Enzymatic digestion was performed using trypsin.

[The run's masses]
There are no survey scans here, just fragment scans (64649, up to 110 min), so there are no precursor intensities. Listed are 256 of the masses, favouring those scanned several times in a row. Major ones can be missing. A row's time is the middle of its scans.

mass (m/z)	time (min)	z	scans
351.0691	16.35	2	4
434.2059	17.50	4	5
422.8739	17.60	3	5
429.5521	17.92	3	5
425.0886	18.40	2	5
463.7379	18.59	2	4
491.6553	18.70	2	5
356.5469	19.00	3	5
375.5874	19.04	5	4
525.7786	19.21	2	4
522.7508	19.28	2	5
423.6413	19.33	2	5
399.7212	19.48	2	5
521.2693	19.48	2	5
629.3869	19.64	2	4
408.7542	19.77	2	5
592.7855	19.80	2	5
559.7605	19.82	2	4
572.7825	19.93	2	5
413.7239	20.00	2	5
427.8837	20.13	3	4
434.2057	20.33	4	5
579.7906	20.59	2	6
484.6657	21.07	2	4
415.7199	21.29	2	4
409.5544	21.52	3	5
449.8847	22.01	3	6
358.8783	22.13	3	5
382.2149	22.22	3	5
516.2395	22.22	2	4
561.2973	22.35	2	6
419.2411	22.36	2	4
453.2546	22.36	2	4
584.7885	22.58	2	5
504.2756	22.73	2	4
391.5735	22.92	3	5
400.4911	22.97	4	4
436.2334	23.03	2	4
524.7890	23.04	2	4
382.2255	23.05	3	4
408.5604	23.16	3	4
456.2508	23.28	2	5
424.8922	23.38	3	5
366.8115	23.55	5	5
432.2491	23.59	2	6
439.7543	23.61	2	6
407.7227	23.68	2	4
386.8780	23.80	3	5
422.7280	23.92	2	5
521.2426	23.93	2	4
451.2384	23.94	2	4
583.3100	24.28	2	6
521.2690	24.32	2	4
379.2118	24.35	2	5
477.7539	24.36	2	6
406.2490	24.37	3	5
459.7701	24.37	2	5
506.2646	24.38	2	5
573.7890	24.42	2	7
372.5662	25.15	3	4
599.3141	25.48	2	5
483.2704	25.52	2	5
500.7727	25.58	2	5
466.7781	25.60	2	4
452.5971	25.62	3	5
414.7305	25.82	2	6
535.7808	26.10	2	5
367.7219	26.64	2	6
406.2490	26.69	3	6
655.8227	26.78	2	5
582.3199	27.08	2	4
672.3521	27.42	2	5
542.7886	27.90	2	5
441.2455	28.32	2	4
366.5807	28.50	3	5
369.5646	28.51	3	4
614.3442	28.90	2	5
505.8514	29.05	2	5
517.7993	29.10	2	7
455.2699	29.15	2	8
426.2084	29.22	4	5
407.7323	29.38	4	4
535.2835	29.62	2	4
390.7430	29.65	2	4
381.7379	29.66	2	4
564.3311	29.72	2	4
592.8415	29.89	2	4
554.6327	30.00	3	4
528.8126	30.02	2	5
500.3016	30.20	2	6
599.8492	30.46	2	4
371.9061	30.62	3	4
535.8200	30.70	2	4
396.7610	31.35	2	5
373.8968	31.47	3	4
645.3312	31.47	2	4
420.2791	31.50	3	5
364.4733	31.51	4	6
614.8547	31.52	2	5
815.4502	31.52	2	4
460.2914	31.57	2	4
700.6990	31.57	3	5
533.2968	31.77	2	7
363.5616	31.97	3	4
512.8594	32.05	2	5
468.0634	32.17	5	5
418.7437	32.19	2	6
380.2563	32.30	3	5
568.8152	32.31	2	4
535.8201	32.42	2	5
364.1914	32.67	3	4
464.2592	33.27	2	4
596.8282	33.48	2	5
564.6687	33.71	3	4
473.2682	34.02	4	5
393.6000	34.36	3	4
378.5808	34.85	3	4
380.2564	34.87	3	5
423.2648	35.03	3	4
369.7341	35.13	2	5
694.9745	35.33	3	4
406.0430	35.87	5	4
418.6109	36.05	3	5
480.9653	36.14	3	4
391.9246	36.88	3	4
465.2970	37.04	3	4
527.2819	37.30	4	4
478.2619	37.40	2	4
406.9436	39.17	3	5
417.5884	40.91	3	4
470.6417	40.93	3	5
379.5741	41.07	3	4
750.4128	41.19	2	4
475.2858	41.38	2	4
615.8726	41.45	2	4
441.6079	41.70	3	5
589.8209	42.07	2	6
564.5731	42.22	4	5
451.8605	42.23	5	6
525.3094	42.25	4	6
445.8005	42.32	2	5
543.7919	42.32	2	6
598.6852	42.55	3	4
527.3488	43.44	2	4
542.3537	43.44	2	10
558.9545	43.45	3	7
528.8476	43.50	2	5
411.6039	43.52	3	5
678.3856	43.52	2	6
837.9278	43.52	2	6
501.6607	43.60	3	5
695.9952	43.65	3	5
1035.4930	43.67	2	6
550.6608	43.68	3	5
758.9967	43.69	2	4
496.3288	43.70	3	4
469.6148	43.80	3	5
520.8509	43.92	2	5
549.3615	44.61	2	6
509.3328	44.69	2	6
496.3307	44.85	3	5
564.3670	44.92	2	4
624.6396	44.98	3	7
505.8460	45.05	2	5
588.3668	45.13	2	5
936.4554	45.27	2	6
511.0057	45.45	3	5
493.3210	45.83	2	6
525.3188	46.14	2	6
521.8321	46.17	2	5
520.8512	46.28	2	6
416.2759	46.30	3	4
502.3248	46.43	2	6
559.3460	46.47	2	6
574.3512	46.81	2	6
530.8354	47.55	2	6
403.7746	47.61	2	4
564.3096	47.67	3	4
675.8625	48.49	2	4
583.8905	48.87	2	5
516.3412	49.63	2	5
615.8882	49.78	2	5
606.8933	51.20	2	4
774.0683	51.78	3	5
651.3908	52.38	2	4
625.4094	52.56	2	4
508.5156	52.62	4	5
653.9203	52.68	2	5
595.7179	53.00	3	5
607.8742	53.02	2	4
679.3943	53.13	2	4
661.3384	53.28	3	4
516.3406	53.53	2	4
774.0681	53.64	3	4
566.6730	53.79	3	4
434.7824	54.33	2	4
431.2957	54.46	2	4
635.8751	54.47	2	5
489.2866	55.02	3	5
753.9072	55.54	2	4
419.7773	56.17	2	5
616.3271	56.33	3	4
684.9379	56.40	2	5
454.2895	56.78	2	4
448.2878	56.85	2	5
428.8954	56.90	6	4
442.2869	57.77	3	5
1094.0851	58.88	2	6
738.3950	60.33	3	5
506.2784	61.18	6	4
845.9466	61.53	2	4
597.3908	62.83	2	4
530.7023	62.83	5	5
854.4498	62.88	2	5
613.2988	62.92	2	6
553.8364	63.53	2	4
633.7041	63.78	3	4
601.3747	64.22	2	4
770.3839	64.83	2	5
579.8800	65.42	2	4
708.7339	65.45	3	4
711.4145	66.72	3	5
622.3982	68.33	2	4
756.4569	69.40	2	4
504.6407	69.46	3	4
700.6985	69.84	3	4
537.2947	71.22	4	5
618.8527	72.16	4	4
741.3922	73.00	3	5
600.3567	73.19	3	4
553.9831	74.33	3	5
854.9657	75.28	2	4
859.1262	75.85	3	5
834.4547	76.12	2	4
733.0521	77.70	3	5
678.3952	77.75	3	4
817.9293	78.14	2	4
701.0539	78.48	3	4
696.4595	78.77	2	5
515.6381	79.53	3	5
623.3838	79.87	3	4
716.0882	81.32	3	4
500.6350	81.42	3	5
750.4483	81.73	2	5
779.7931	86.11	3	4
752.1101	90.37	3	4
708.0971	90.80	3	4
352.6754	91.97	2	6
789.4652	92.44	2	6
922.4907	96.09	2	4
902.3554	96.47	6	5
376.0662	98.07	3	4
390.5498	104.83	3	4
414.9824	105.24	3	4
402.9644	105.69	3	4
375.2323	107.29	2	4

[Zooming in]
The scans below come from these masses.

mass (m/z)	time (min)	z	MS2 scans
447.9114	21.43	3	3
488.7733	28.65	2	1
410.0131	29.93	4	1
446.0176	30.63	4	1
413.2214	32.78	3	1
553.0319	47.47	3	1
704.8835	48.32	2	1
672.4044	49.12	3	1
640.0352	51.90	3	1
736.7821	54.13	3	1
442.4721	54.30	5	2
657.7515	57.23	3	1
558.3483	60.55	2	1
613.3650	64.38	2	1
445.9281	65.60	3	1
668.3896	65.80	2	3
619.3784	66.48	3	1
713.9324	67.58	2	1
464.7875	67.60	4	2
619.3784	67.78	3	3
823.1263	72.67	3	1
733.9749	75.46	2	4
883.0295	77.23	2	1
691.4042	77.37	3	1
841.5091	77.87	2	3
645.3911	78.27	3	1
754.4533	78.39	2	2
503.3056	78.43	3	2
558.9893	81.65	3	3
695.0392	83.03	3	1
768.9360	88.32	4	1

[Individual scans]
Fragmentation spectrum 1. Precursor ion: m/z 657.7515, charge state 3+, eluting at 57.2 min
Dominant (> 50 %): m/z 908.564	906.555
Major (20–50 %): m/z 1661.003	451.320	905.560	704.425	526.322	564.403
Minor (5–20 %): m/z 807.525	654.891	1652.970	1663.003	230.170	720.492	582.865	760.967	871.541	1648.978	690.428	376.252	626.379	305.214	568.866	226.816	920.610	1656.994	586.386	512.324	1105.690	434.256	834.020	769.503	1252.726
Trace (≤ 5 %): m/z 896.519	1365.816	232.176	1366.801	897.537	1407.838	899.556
Proposed sequence: (+304.21)-EK(+304.21)GQLSGVIK(+304.21) (almost certain)
Peak annotations:
305.21,tag ion
434.26,b1
451.32,y1
526.32,b4 2+
564.40,y2
582.87,b5 2+
626.38,b6 2+
654.89,b7 2+
704.43,b8 2+
720.49,y4
760.97,b9 2+
769.50,y9 2+
807.53,y5
906.56,b3-NH3
920.61,y6
1105.69,y8
1407.84,b8

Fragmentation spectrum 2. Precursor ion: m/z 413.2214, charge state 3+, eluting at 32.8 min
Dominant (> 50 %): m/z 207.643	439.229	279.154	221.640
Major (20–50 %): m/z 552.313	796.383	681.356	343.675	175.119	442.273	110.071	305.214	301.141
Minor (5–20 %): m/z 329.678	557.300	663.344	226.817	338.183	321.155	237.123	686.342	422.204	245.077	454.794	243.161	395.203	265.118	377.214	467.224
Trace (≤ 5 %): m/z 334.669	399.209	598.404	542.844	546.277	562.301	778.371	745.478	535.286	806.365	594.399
Proposed sequence: (+304.21)-HDEITYR (almost certain)
Peak annotations:
110.07,immonium H
175.12,y1
221.64,b1 2+
237.12,int TY-CO
245.08,int DE
265.12,int TY
279.15,b2 2+
305.21,tag ion
321.16,y2-NH3
334.67,b3-H2O 2+
338.18,y2
343.68,b3 2+
422.20,y3-NH3
439.23,y3
442.27,b1
535.29,y4-NH3
552.31,y4
557.30,b2
663.34,y5-H2O
681.36,y5
686.34,b3
778.37,y6-H2O
796.38,y6

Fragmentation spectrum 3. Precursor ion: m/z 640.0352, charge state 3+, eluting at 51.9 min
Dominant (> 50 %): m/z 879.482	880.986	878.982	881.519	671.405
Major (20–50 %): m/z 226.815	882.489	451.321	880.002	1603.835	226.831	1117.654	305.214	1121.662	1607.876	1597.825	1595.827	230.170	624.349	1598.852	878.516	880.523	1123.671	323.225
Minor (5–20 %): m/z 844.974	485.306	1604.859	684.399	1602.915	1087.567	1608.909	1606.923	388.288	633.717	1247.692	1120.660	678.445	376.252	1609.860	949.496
Proposed sequence: (+304.21)-K(+304.21)TMYDGYK(+304.21) (highly likely)
Peak annotations:
305.21,tag ion
451.32,y1
485.31,b3 2+
624.35,b5 2+
671.41,y3
949.50,y5
1247.69,b5

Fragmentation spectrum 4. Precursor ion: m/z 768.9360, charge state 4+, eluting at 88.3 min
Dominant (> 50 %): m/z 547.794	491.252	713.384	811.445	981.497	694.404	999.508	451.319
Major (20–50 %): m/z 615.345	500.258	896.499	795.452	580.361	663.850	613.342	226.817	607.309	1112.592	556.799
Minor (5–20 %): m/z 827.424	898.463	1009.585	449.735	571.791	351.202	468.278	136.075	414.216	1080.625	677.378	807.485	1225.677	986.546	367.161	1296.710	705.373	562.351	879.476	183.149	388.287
Proposed sequence: (+304.21)-ENTQEVHAIVPVPIASYLLNEK(+304.21) (highly likely)
Peak annotations:
136.08,immonium Y
451.32,y1
562.35,y2-H2O
571.79,b7 2+
580.36,y2
607.31,b8 2+
663.85,b9 2+
677.38,y3-NH3
694.40,y3
713.38,b10 2+
807.49,y4
811.45,b12 2+
986.55,b16-H2O 2+
Further peaks fit a co-eluting peptide: (+304.21)-YFPDATILALTTNEK(+304.21) (3+), giving b2 615.35, y4 795.45, b4 827.42, y5 896.50, b5 898.46, b6 999.51, y6 1009.59, y7 1080.63, b7 1112.59, b8 1225.68, b9 1296.71

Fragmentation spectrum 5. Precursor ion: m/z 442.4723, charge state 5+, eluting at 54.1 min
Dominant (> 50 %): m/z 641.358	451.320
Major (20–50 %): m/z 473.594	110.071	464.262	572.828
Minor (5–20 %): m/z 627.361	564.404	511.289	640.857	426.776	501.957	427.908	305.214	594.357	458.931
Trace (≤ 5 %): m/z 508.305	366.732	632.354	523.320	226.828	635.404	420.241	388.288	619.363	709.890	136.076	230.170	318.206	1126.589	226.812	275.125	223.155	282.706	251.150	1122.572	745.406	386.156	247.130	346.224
Proposed sequence: (+304.21)-DK(+304.21)YEHHLLLK(+304.21) (almost certain)
Peak annotations:
110.07,immonium H
136.08,immonium Y
223.16,int HL-CO
247.13,int HH-CO
251.15,int HL
275.13,int HH
282.71,y2 2+
305.21,tag ion
420.24,b1
426.78,b2 2+
427.91,b5 3+
451.32,y1
473.59,b6 3+
508.31,b3 2+
511.29,b7 3+
564.40,y2
572.83,b4 2+
632.35,b5-H2O 2+
641.36,b5 2+
709.89,b6 2+

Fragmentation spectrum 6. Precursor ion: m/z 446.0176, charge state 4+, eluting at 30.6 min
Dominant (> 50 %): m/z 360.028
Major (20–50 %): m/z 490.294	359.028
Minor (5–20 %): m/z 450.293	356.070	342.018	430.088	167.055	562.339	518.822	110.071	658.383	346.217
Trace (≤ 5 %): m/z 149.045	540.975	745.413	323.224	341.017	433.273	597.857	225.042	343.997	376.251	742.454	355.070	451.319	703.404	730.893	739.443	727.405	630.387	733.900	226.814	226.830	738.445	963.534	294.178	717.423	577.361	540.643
Proposed sequence: (+304.21)-ANPLM(+15.99)LQEIK(+304.21) (highly likely)
Peak annotations:
376.25,b1
451.32,y1
490.29,b2
597.86,y7 2+
703.40,y9 2+

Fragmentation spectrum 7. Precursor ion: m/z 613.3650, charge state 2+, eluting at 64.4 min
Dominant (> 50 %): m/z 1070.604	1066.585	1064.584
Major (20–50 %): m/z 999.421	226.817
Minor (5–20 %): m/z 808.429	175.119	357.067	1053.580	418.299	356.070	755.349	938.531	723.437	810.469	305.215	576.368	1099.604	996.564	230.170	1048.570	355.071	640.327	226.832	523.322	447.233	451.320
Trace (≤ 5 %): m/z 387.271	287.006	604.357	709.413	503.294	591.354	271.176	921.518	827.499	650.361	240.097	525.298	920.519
Proposed sequence: (+304.21)-LGTFSQIR (almost certain)
Peak annotations:
175.12,y1
271.18,y2-NH3
305.22,tag ion
418.30,b1
503.29,y4
576.37,b3
604.36,precursor-H2O 2+
650.36,y5
723.44,b4
808.43,y7
810.47,b5
920.52,b6-H2O
921.52,b6-H2O M+1
938.53,b6

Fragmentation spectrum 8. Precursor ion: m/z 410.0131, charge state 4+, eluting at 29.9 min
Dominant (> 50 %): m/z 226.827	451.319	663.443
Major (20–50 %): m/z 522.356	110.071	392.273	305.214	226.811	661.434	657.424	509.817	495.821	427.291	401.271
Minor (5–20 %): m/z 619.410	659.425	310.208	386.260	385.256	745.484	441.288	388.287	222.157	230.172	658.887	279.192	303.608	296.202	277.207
Proposed sequence: (+304.21)-GSK(+304.21)HPAK(+304.21) (more likely than not)
Peak annotations:
110.07,immonium H
305.21,tag ion
310.21,y3 2+
441.29,b3 2+
451.32,y1
509.82,b4 2+
522.36,y2
619.41,y3

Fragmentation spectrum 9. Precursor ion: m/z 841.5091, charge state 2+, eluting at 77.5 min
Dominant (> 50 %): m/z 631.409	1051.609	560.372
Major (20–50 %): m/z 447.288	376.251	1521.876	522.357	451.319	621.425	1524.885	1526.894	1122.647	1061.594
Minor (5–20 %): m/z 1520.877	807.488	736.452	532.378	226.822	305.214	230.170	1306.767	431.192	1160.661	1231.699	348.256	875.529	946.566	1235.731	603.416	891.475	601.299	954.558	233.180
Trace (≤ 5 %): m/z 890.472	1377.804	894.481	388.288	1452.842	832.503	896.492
Proposed sequence: (+304.21)-AALAPFADVAK(+304.21) (almost certain)
Peak annotations:
305.21,tag ion
348.26,a1
376.25,b1
431.19,int PFAD
447.29,b2
451.32,y1
522.36,y2
532.38,a3
560.37,b3
601.30,int PFADVA
603.42,y3-H2O
621.43,y3
631.41,b4
736.45,y4
807.49,y5
832.50,precursor-H2O 2+
875.53,b6
946.57,b7
954.56,y6
1051.61,y7
1061.59,b8
1122.65,y8
1160.66,b9
1231.70,b10
1235.73,y9
1306.77,y10

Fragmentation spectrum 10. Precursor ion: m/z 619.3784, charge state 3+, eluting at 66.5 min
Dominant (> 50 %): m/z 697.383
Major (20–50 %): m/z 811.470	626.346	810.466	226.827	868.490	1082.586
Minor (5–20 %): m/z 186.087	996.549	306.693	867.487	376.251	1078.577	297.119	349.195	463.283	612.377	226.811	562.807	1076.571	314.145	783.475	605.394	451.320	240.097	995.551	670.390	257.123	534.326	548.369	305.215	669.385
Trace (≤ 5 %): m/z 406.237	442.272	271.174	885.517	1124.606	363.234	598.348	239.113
Proposed sequence: (+304.21)-HVAILGDLQGPK(+304.21) (highly likely)
Peak annotations:
271.17,b2 2+
305.22,tag ion
306.69,b3 2+
363.23,b4 2+
442.27,b1
451.32,y1
548.37,y2
605.39,y3
612.38,b3

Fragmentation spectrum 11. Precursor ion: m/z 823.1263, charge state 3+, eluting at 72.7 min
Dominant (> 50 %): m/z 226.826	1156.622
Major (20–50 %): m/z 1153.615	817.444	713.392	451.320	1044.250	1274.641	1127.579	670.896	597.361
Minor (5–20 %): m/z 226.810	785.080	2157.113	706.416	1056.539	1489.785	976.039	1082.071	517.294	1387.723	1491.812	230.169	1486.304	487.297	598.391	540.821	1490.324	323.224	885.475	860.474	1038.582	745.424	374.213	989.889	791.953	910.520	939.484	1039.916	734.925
Proposed sequence: (+304.21)-PDMK(+304.21)LFAGNATPELAQR (almost certain)
Peak annotations:
374.21,y3
487.30,y4
517.29,b2
540.82,b4 2+
597.36,b5 2+
670.90,b6 2+
706.42,b7 2+
713.39,y6
734.93,b8 2+
791.95,b9 2+
817.44,precursor-NH3 3+
885.48,y8
910.52,y14 2+
976.04,y15 2+
1038.58,b14-H2O 2+
1056.54,y10
1127.58,y11
1274.64,y12
1387.72,y13

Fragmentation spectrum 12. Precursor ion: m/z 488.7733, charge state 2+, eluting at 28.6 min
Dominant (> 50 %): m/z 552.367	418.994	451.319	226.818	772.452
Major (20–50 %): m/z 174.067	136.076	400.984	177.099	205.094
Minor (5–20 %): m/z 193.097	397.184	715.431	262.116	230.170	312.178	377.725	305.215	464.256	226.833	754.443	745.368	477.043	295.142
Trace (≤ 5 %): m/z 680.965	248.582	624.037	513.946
Proposed sequence: not identified

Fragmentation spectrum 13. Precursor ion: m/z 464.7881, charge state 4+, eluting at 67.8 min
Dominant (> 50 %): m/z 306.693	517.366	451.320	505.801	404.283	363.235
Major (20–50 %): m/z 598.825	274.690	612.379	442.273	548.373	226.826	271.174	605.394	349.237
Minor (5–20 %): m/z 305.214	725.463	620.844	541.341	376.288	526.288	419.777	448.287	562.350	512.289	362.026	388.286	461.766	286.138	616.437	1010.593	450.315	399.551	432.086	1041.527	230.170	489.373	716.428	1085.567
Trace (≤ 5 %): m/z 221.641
Same neutral mass as scan 10, at another charge. The peaks in common include scan 10's b1, b2 2+, b3, b3 2+, b4 2+, y1, y2 and y3.
Proposed sequence: (+304.21)-HVAILGDLQGPK(+304.21) (almost certain)
Peak annotations:
221.64,b1 2+
271.17,b2 2+
274.69,y2 2+
286.14,int LGD
305.21,tag ion
306.69,b3 2+
363.24,b4 2+
419.78,b5 2+
442.27,b1
448.29,b6 2+
451.32,y1
505.80,b7 2+
541.34,b2
548.37,y2
605.39,y3
612.38,b3
716.43,y4-NH3
725.46,b4
1010.59,b7

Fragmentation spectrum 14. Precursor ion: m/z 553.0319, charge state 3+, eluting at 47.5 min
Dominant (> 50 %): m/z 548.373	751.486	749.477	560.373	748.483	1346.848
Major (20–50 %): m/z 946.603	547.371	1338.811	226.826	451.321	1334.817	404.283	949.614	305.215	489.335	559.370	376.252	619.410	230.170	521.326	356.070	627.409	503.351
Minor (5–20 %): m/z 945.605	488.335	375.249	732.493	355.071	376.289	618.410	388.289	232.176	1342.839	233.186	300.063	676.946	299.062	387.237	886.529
Proposed sequence: (+304.21)-VVAEAK(+304.21)K(+304.21) (more likely than not)
Peak annotations:
305.22,tag ion
376.29,a1
404.28,b1
451.32,y1
503.35,b2
618.41,y6-H2O 2+
627.41,y6 2+

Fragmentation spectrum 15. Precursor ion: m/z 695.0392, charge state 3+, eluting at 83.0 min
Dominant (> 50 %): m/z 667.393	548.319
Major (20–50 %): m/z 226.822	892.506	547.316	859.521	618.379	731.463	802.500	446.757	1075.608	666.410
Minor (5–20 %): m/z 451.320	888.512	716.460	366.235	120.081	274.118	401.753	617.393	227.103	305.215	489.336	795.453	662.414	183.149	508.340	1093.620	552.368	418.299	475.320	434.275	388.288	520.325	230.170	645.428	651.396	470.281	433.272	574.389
Proposed sequence: (+304.21)-GLVAM(+15.99)NMMEGTLVQIR (less likely); or (+304.21)-GLVAMNMM(+15.99)EGTLVQIR (less likely); or (+304.21)-GLVAMNM(+15.99)MEGTLVQIR (less likely)
Peak annotations for the leading candidate:
305.22,tag ion
475.32,b2
574.39,b3
645.43,b4
Further peaks fit a co-eluting peptide: (+304.21)-IAELAGFSVPENTK(+304.21) (3+), giving y1 451.32, b2 489.34, y2 552.37, b3 618.38, y3 666.41, b4 731.46, y4 795.45, b5 802.50, b6 859.52, y5 892.51, b8 1093.62

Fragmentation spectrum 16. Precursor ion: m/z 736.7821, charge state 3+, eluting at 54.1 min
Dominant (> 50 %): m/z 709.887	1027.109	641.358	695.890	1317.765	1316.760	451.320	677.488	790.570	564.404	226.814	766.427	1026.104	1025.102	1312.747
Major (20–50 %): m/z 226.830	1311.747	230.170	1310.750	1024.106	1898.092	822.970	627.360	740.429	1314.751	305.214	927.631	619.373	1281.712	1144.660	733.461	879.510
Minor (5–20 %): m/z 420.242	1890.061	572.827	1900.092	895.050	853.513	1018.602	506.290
The same neutral mass as scan 5, in a different charge state and at about the same time. The peaks in common include scan 5's b1, b4 2+, b5 2+, b6 2+, y1 and y2.
Proposed sequence: (+304.21)-DK(+304.21)YEHHLLLK(+304.21) (almost certain)
Peak annotations:
305.21,tag ion
420.24,b1
451.32,y1
564.40,y2
572.83,b4 2+
641.36,b5 2+
677.49,y3
709.89,b6 2+
766.43,b7 2+
790.57,y4
822.97,b8 2+
879.51,b9 2+
895.05,y9 2+
927.63,y5
1144.66,b4
1281.71,b5

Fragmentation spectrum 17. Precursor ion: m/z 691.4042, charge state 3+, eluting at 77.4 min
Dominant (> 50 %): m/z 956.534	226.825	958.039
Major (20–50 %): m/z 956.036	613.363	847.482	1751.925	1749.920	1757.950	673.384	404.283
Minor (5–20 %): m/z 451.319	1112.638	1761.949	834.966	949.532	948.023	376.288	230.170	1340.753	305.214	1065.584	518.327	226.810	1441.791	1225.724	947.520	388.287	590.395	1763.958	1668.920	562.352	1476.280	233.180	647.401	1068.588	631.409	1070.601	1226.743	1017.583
Proposed sequence: (+304.21)-VNLTDIYNEVK(+304.21)R (almost certain)
Peak annotations:
305.21,tag ion
376.29,a1
404.28,b1
518.33,b2
590.40,y2-NH3
613.36,y7 2+
631.41,b3
834.97,y11 2+
847.48,b5
1112.64,y6
1225.72,y7
1340.75,y8
1441.79,y9
1668.92,y11

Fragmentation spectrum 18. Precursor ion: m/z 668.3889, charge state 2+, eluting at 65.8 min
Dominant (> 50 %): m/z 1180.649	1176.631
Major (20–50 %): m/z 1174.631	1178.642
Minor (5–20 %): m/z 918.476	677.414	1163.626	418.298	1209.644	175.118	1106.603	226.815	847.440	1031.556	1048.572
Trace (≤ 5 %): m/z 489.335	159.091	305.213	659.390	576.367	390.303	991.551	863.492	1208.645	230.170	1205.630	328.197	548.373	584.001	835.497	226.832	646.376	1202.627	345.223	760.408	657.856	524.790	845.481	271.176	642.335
Proposed sequence: (+304.21)-LASTWQGIR (almost certain)
Peak annotations:
159.09,immonium W
175.12,y1
271.18,y2-NH3
305.21,tag ion
328.20,y3-NH3
345.22,y3
390.30,a1
418.30,b1
489.34,b2
548.37,a3
576.37,b3
642.34,y5-NH3
677.41,b4
760.41,y6
835.50,a5
845.48,b5-H2O
847.44,y7
863.49,b5
918.48,y8
991.55,b6
1048.57,b7

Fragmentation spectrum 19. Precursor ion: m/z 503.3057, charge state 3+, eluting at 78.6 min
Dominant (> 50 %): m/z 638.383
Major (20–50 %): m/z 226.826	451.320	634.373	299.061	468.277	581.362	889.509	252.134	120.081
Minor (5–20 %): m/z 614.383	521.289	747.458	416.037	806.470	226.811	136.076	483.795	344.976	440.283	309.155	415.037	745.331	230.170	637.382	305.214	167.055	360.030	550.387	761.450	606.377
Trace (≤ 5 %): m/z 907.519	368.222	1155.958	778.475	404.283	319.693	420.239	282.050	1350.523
Proposed sequence: (+304.21)-DTLLFYK(+304.21) (almost certain)
Peak annotations:
120.08,immonium F
136.08,immonium Y
305.21,tag ion
420.24,b1
451.32,y1
521.29,b2
606.38,a3
614.38,y2
634.37,b3
747.46,b4
761.45,y3

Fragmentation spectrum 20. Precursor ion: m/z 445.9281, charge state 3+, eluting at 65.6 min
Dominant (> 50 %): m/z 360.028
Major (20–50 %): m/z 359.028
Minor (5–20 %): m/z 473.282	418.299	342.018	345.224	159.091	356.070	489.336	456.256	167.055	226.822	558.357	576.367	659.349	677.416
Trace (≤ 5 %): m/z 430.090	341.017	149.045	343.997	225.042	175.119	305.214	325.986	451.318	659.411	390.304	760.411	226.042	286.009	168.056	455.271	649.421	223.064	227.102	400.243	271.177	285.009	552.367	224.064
The same neutral mass as scan 18, at another charge and at about the same time. Shared peaks include that scan's b1, b2, b3, b4, y1, y3 and y6.
Proposed sequence: (+304.21)-LASTWQGIR (almost certain)
Peak annotations:
159.09,immonium W
175.12,y1
271.18,y2-NH3
305.21,tag ion
345.22,y3
390.30,a1
418.30,b1
455.27,y4-H2O
456.26,y4-NH3
473.28,y4
489.34,b2
558.36,b3-H2O
576.37,b3
649.42,a4
677.42,b4
760.41,y6

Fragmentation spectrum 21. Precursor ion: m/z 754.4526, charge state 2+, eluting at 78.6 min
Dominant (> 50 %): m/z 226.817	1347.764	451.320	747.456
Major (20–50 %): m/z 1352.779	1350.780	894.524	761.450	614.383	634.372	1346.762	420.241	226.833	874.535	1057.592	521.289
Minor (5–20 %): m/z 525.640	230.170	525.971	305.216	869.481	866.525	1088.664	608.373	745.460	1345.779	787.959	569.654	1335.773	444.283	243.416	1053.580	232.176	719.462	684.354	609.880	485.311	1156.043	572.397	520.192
The same neutral mass as scan 19, in a different charge state and at about the same time. Shared peaks include scan 19's b1, b2, b3, b4, y1, y2 and y3.
Proposed sequence: (+304.21)-DTLLFYK(+304.21) (almost certain)
Peak annotations:
305.22,tag ion
420.24,b1
451.32,y1
521.29,b2
614.38,y2
634.37,b3
719.46,a4
747.46,b4
761.45,y3
866.53,a5
874.54,y4
894.52,b5
1057.59,b6
1088.66,y6

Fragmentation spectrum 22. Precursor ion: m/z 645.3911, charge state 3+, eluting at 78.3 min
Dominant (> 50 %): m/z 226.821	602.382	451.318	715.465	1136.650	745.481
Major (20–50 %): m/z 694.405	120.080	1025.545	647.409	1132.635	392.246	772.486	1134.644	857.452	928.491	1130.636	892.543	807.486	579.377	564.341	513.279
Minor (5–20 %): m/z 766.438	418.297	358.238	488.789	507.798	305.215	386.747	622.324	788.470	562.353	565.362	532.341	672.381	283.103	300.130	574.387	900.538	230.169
Proposed sequence: (+304.21)-SPLLGQNLLDQK(+304.21) (almost certain)
Peak annotations:
300.13,int GQN
305.22,tag ion
392.25,b1
451.32,y1
562.35,y2-NH3
574.39,a3
579.38,y2
602.38,b3
694.41,y3
715.47,b4
772.49,b5
807.49,y4
900.54,b6

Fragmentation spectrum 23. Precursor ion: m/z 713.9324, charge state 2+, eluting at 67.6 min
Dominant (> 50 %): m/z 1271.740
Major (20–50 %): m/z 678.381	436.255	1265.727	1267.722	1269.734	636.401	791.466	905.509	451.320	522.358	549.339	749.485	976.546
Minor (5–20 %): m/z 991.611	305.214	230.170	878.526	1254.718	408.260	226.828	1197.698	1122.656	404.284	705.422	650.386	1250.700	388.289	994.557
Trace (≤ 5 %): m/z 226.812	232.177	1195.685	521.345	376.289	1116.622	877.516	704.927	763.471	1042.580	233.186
Proposed sequence: (+304.21)-MLELNAK(+304.21) (almost certain)
Peak annotations:
305.21,tag ion
408.26,a1
436.26,b1
451.32,y1
521.35,a2
522.36,y2
549.34,b2
636.40,y3
650.39,a3
678.38,b3
704.93,precursor-H2O 2+
705.42,precursor-NH3 2+
749.49,y4
763.47,a4
791.47,b4
877.52,a5
878.53,y5
905.51,b5
976.55,b6
991.61,y6

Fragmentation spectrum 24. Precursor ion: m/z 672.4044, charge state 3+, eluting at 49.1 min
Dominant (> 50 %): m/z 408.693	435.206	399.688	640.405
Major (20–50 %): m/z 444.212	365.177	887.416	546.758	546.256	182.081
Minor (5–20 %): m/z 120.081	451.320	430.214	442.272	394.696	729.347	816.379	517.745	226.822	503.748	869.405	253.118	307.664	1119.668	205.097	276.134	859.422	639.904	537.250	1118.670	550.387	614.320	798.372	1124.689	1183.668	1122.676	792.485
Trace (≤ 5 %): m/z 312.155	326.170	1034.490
Proposed sequence: unidentified

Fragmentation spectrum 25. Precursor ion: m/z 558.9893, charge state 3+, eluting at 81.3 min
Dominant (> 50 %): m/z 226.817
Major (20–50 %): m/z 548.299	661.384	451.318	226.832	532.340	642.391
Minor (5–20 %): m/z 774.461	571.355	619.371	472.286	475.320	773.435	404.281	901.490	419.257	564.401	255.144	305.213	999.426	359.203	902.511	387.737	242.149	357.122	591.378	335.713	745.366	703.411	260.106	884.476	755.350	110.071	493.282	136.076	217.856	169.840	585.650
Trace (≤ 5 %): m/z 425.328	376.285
Proposed sequence: (+304.21)-NEILQMAVLSPR (almost certain)
Peak annotations:
255.14,y2-NH3
305.21,tag ion
359.20,y3
419.26,b1
472.29,y4
548.30,b2
571.36,y5
642.39,y6
661.38,b3
773.44,y7
774.46,b4
901.49,y8

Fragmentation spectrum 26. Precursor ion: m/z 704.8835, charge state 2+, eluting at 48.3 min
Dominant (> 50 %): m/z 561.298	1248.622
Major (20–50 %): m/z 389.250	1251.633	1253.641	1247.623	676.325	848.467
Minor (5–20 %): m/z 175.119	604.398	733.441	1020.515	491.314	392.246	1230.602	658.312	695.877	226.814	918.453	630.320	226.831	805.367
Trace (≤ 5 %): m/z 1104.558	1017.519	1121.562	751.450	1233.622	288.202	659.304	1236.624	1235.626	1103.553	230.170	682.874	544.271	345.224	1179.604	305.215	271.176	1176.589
Proposed sequence: (+304.21)-SVIEN(+0.98)GDTIR (almost certain)
Peak annotations:
175.12,y1
271.18,y2-NH3
288.20,y2
305.22,tag ion
389.25,y3
392.25,b1
491.31,b2
544.27,y5-NH3
561.30,y5
604.40,b3
658.31,y6-H2O
659.30,y6-NH3
676.33,y6
695.88,precursor-H2O 2+
733.44,b4
805.37,y7
848.47,b5
918.45,y8
1017.52,y9
1020.52,b7
1103.55,b8-H2O
1104.56,b8-H2O M+1
1121.56,b8

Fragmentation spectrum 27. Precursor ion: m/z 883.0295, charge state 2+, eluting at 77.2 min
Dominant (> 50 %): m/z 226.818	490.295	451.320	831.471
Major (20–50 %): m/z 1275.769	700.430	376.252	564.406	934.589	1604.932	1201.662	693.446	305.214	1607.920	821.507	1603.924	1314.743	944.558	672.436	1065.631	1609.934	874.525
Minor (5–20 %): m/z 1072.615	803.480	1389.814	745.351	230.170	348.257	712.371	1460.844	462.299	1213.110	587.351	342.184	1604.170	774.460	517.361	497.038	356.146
Against scan 6, this peptide measures about 16.00 Da lighter. Shared peaks include that scan's b1, b2 and y1.
Proposed sequence: (+304.21)-ANPLMLQEIK(+304.21) (almost certain)
Peak annotations:
305.21,tag ion
342.18,int PLM
348.26,a1
376.25,b1
451.32,y1
462.30,a2
490.30,b2
564.41,y2
587.35,b3
672.44,a4
693.45,y3
700.43,b4
712.37,int PLMLQE
803.48,a5
821.51,y4
831.47,b5
874.53,precursor-NH3 2+
934.59,y5
944.56,b6
1065.63,y6
1072.62,b7
1201.66,b8
1275.77,y8
1314.74,b9
1389.81,y9

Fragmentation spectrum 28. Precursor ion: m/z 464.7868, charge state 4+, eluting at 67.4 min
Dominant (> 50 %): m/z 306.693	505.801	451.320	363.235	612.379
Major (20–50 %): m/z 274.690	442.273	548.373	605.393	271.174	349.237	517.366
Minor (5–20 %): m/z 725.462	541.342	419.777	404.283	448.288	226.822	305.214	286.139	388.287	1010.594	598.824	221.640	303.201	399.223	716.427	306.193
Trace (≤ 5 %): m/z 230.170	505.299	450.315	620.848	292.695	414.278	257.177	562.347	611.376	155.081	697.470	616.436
The same neutral mass as scan 10, at another charge. Shared peaks include scan 10's b1, b2 2+, b3, b3 2+, b4 2+, y1, y2 and y3.
Proposed sequence: (+304.21)-HVAILGDLQGPK(+304.21) (almost certain)
Peak annotations:
155.08,int GP
221.64,b1 2+
271.17,b2 2+
274.69,y2 2+
286.14,int LGD
303.20,y3 2+
305.21,tag ion
306.69,b3 2+
363.24,b4 2+
399.22,int ILGD
414.28,a1
419.78,b5 2+
442.27,b1
448.29,b6 2+
451.32,y1
505.80,b7 2+
541.34,b2
548.37,y2
562.35,b8 2+
605.39,y3
612.38,b3
697.47,a4
716.43,y4-NH3
725.46,b4
1010.59,b7

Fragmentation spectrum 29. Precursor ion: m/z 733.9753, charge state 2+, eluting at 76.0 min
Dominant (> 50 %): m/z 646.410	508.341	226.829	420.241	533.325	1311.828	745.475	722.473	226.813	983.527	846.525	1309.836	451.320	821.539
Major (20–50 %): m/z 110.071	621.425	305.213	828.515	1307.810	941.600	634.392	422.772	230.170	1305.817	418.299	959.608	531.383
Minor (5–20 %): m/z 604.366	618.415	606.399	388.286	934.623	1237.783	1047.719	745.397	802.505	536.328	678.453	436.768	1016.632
Proposed sequence: (+304.21)-DLIVTIGK(+304.21) (almost certain)
Peak annotations:
305.21,tag ion
420.24,b1
451.32,y1
508.34,y2
533.33,b2
618.42,a3
621.43,y3
646.41,b3
722.47,y4
745.48,b4
821.54,y5
828.52,b5-H2O
846.53,b5
934.62,y6
941.60,b6-H2O
959.61,b6
1016.63,b7

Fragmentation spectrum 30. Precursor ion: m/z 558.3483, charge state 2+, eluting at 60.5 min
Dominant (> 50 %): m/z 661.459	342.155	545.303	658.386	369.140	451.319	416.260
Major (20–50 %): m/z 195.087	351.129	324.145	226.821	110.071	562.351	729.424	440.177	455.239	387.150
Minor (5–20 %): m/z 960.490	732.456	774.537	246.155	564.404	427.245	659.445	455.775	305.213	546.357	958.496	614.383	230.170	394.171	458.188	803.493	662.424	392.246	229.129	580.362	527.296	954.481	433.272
Proposed sequence: HGFLPLK(+304.21) (almost certain)
Peak annotations:
110.07,immonium H
195.09,b2
305.21,tag ion
324.15,b3-H2O
342.16,b3
427.25,a4
451.32,y1
455.24,b4
564.40,y2
661.46,y3
774.54,y4

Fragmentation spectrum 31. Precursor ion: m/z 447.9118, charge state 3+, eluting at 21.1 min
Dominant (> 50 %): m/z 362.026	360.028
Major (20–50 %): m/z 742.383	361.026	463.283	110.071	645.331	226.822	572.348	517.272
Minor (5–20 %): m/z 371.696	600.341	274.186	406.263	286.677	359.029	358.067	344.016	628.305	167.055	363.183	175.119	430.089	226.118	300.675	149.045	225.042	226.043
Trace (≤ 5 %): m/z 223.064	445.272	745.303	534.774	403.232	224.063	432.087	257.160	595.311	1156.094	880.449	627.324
Proposed sequence: (+304.21)-TGHPQNEVR (almost certain)
Peak annotations:
110.07,immonium H
175.12,y1
226.12,int PQ
257.16,y2-NH3
274.19,y2
300.68,b3 2+
363.18,y6-NH3 2+
371.70,y6 2+
403.23,y3
406.26,b1
445.27,b2-H2O
463.28,b2
517.27,y4
534.77,b7 2+
572.35,a3
600.34,b3
627.32,y5-H2O
628.31,y5-NH3
645.33,y5
742.38,y6

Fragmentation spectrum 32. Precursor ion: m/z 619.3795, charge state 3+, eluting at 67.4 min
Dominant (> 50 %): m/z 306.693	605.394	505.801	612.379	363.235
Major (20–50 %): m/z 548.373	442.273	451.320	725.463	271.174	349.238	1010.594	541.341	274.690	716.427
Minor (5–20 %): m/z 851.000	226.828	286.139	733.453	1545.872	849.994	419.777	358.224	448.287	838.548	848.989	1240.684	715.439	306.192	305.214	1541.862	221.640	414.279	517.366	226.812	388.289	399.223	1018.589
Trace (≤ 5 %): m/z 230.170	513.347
Same neutral mass as scan 28, at another charge and at about the same time. Recurring here: scan 28's b5 2+, b6 2+, b7, b7 2+, y1, y2, y2 2+ and y3.
Proposed sequence: (+304.21)-HVAILGDLQGPK(+304.21) (almost certain)
Peak annotations:
221.64,b1 2+
271.17,b2 2+
274.69,y2 2+
286.14,int LGD
305.21,tag ion
306.69,b3 2+
363.24,b4 2+
399.22,int ILGD
414.28,a1
419.78,b5 2+
442.27,b1
448.29,b6 2+
451.32,y1
505.80,b7 2+
513.35,a2
541.34,b2
548.37,y2
605.39,y3
612.38,b3
715.44,y4-H2O
716.43,y4-NH3
725.46,b4
733.45,y4
838.55,b5
1010.59,b7
1018.59,y7

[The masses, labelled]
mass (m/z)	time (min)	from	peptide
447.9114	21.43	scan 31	(+304.21)-TGHPQNEVR
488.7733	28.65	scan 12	unknown
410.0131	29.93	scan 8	(+304.21)-GSK(+304.21)HPAK(+304.21) (uncertain)
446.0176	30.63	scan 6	(+304.21)-ANPLM(+15.99)LQEIK(+304.21)
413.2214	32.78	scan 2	(+304.21)-HDEITYR
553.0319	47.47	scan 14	(+304.21)-VVAEAK(+304.21)K(+304.21) (uncertain)
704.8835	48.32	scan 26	(+304.21)-SVIEN(+0.98)GDTIR
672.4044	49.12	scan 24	unknown
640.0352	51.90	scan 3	(+304.21)-K(+304.21)TMYDGYK(+304.21)
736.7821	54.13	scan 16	(+304.21)-DK(+304.21)YEHHLLLK(+304.21)
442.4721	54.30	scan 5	(+304.21)-DK(+304.21)YEHHLLLK(+304.21)
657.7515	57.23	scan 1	(+304.21)-EK(+304.21)GQLSGVIK(+304.21)
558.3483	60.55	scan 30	HGFLPLK(+304.21)
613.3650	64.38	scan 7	(+304.21)-LGTFSQIR
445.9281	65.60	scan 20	(+304.21)-LASTWQGIR
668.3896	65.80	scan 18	(+304.21)-LASTWQGIR
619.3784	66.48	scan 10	(+304.21)-HVAILGDLQGPK(+304.21)
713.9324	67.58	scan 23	(+304.21)-MLELNAK(+304.21)
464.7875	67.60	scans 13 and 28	(+304.21)-HVAILGDLQGPK(+304.21)
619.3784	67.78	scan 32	(+304.21)-HVAILGDLQGPK(+304.21)
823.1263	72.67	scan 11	(+304.21)-PDMK(+304.21)LFAGNATPELAQR
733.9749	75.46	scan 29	(+304.21)-DLIVTIGK(+304.21)
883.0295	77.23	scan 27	(+304.21)-ANPLMLQEIK(+304.21)
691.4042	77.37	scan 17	(+304.21)-VNLTDIYNEVK(+304.21)R
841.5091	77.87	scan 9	(+304.21)-AALAPFADVAK(+304.21)
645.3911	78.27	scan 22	(+304.21)-SPLLGQNLLDQK(+304.21)
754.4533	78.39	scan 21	(+304.21)-DTLLFYK(+304.21)
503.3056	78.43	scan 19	(+304.21)-DTLLFYK(+304.21)
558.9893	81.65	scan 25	(+304.21)-NEILQMAVLSPR
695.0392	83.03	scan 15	(+304.21)-GLVAM(+15.99)NMMEGTLVQIR (only a guess)
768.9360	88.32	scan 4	(+304.21)-ENTQEVHAIVPVPIASYLLNEK(+304.21)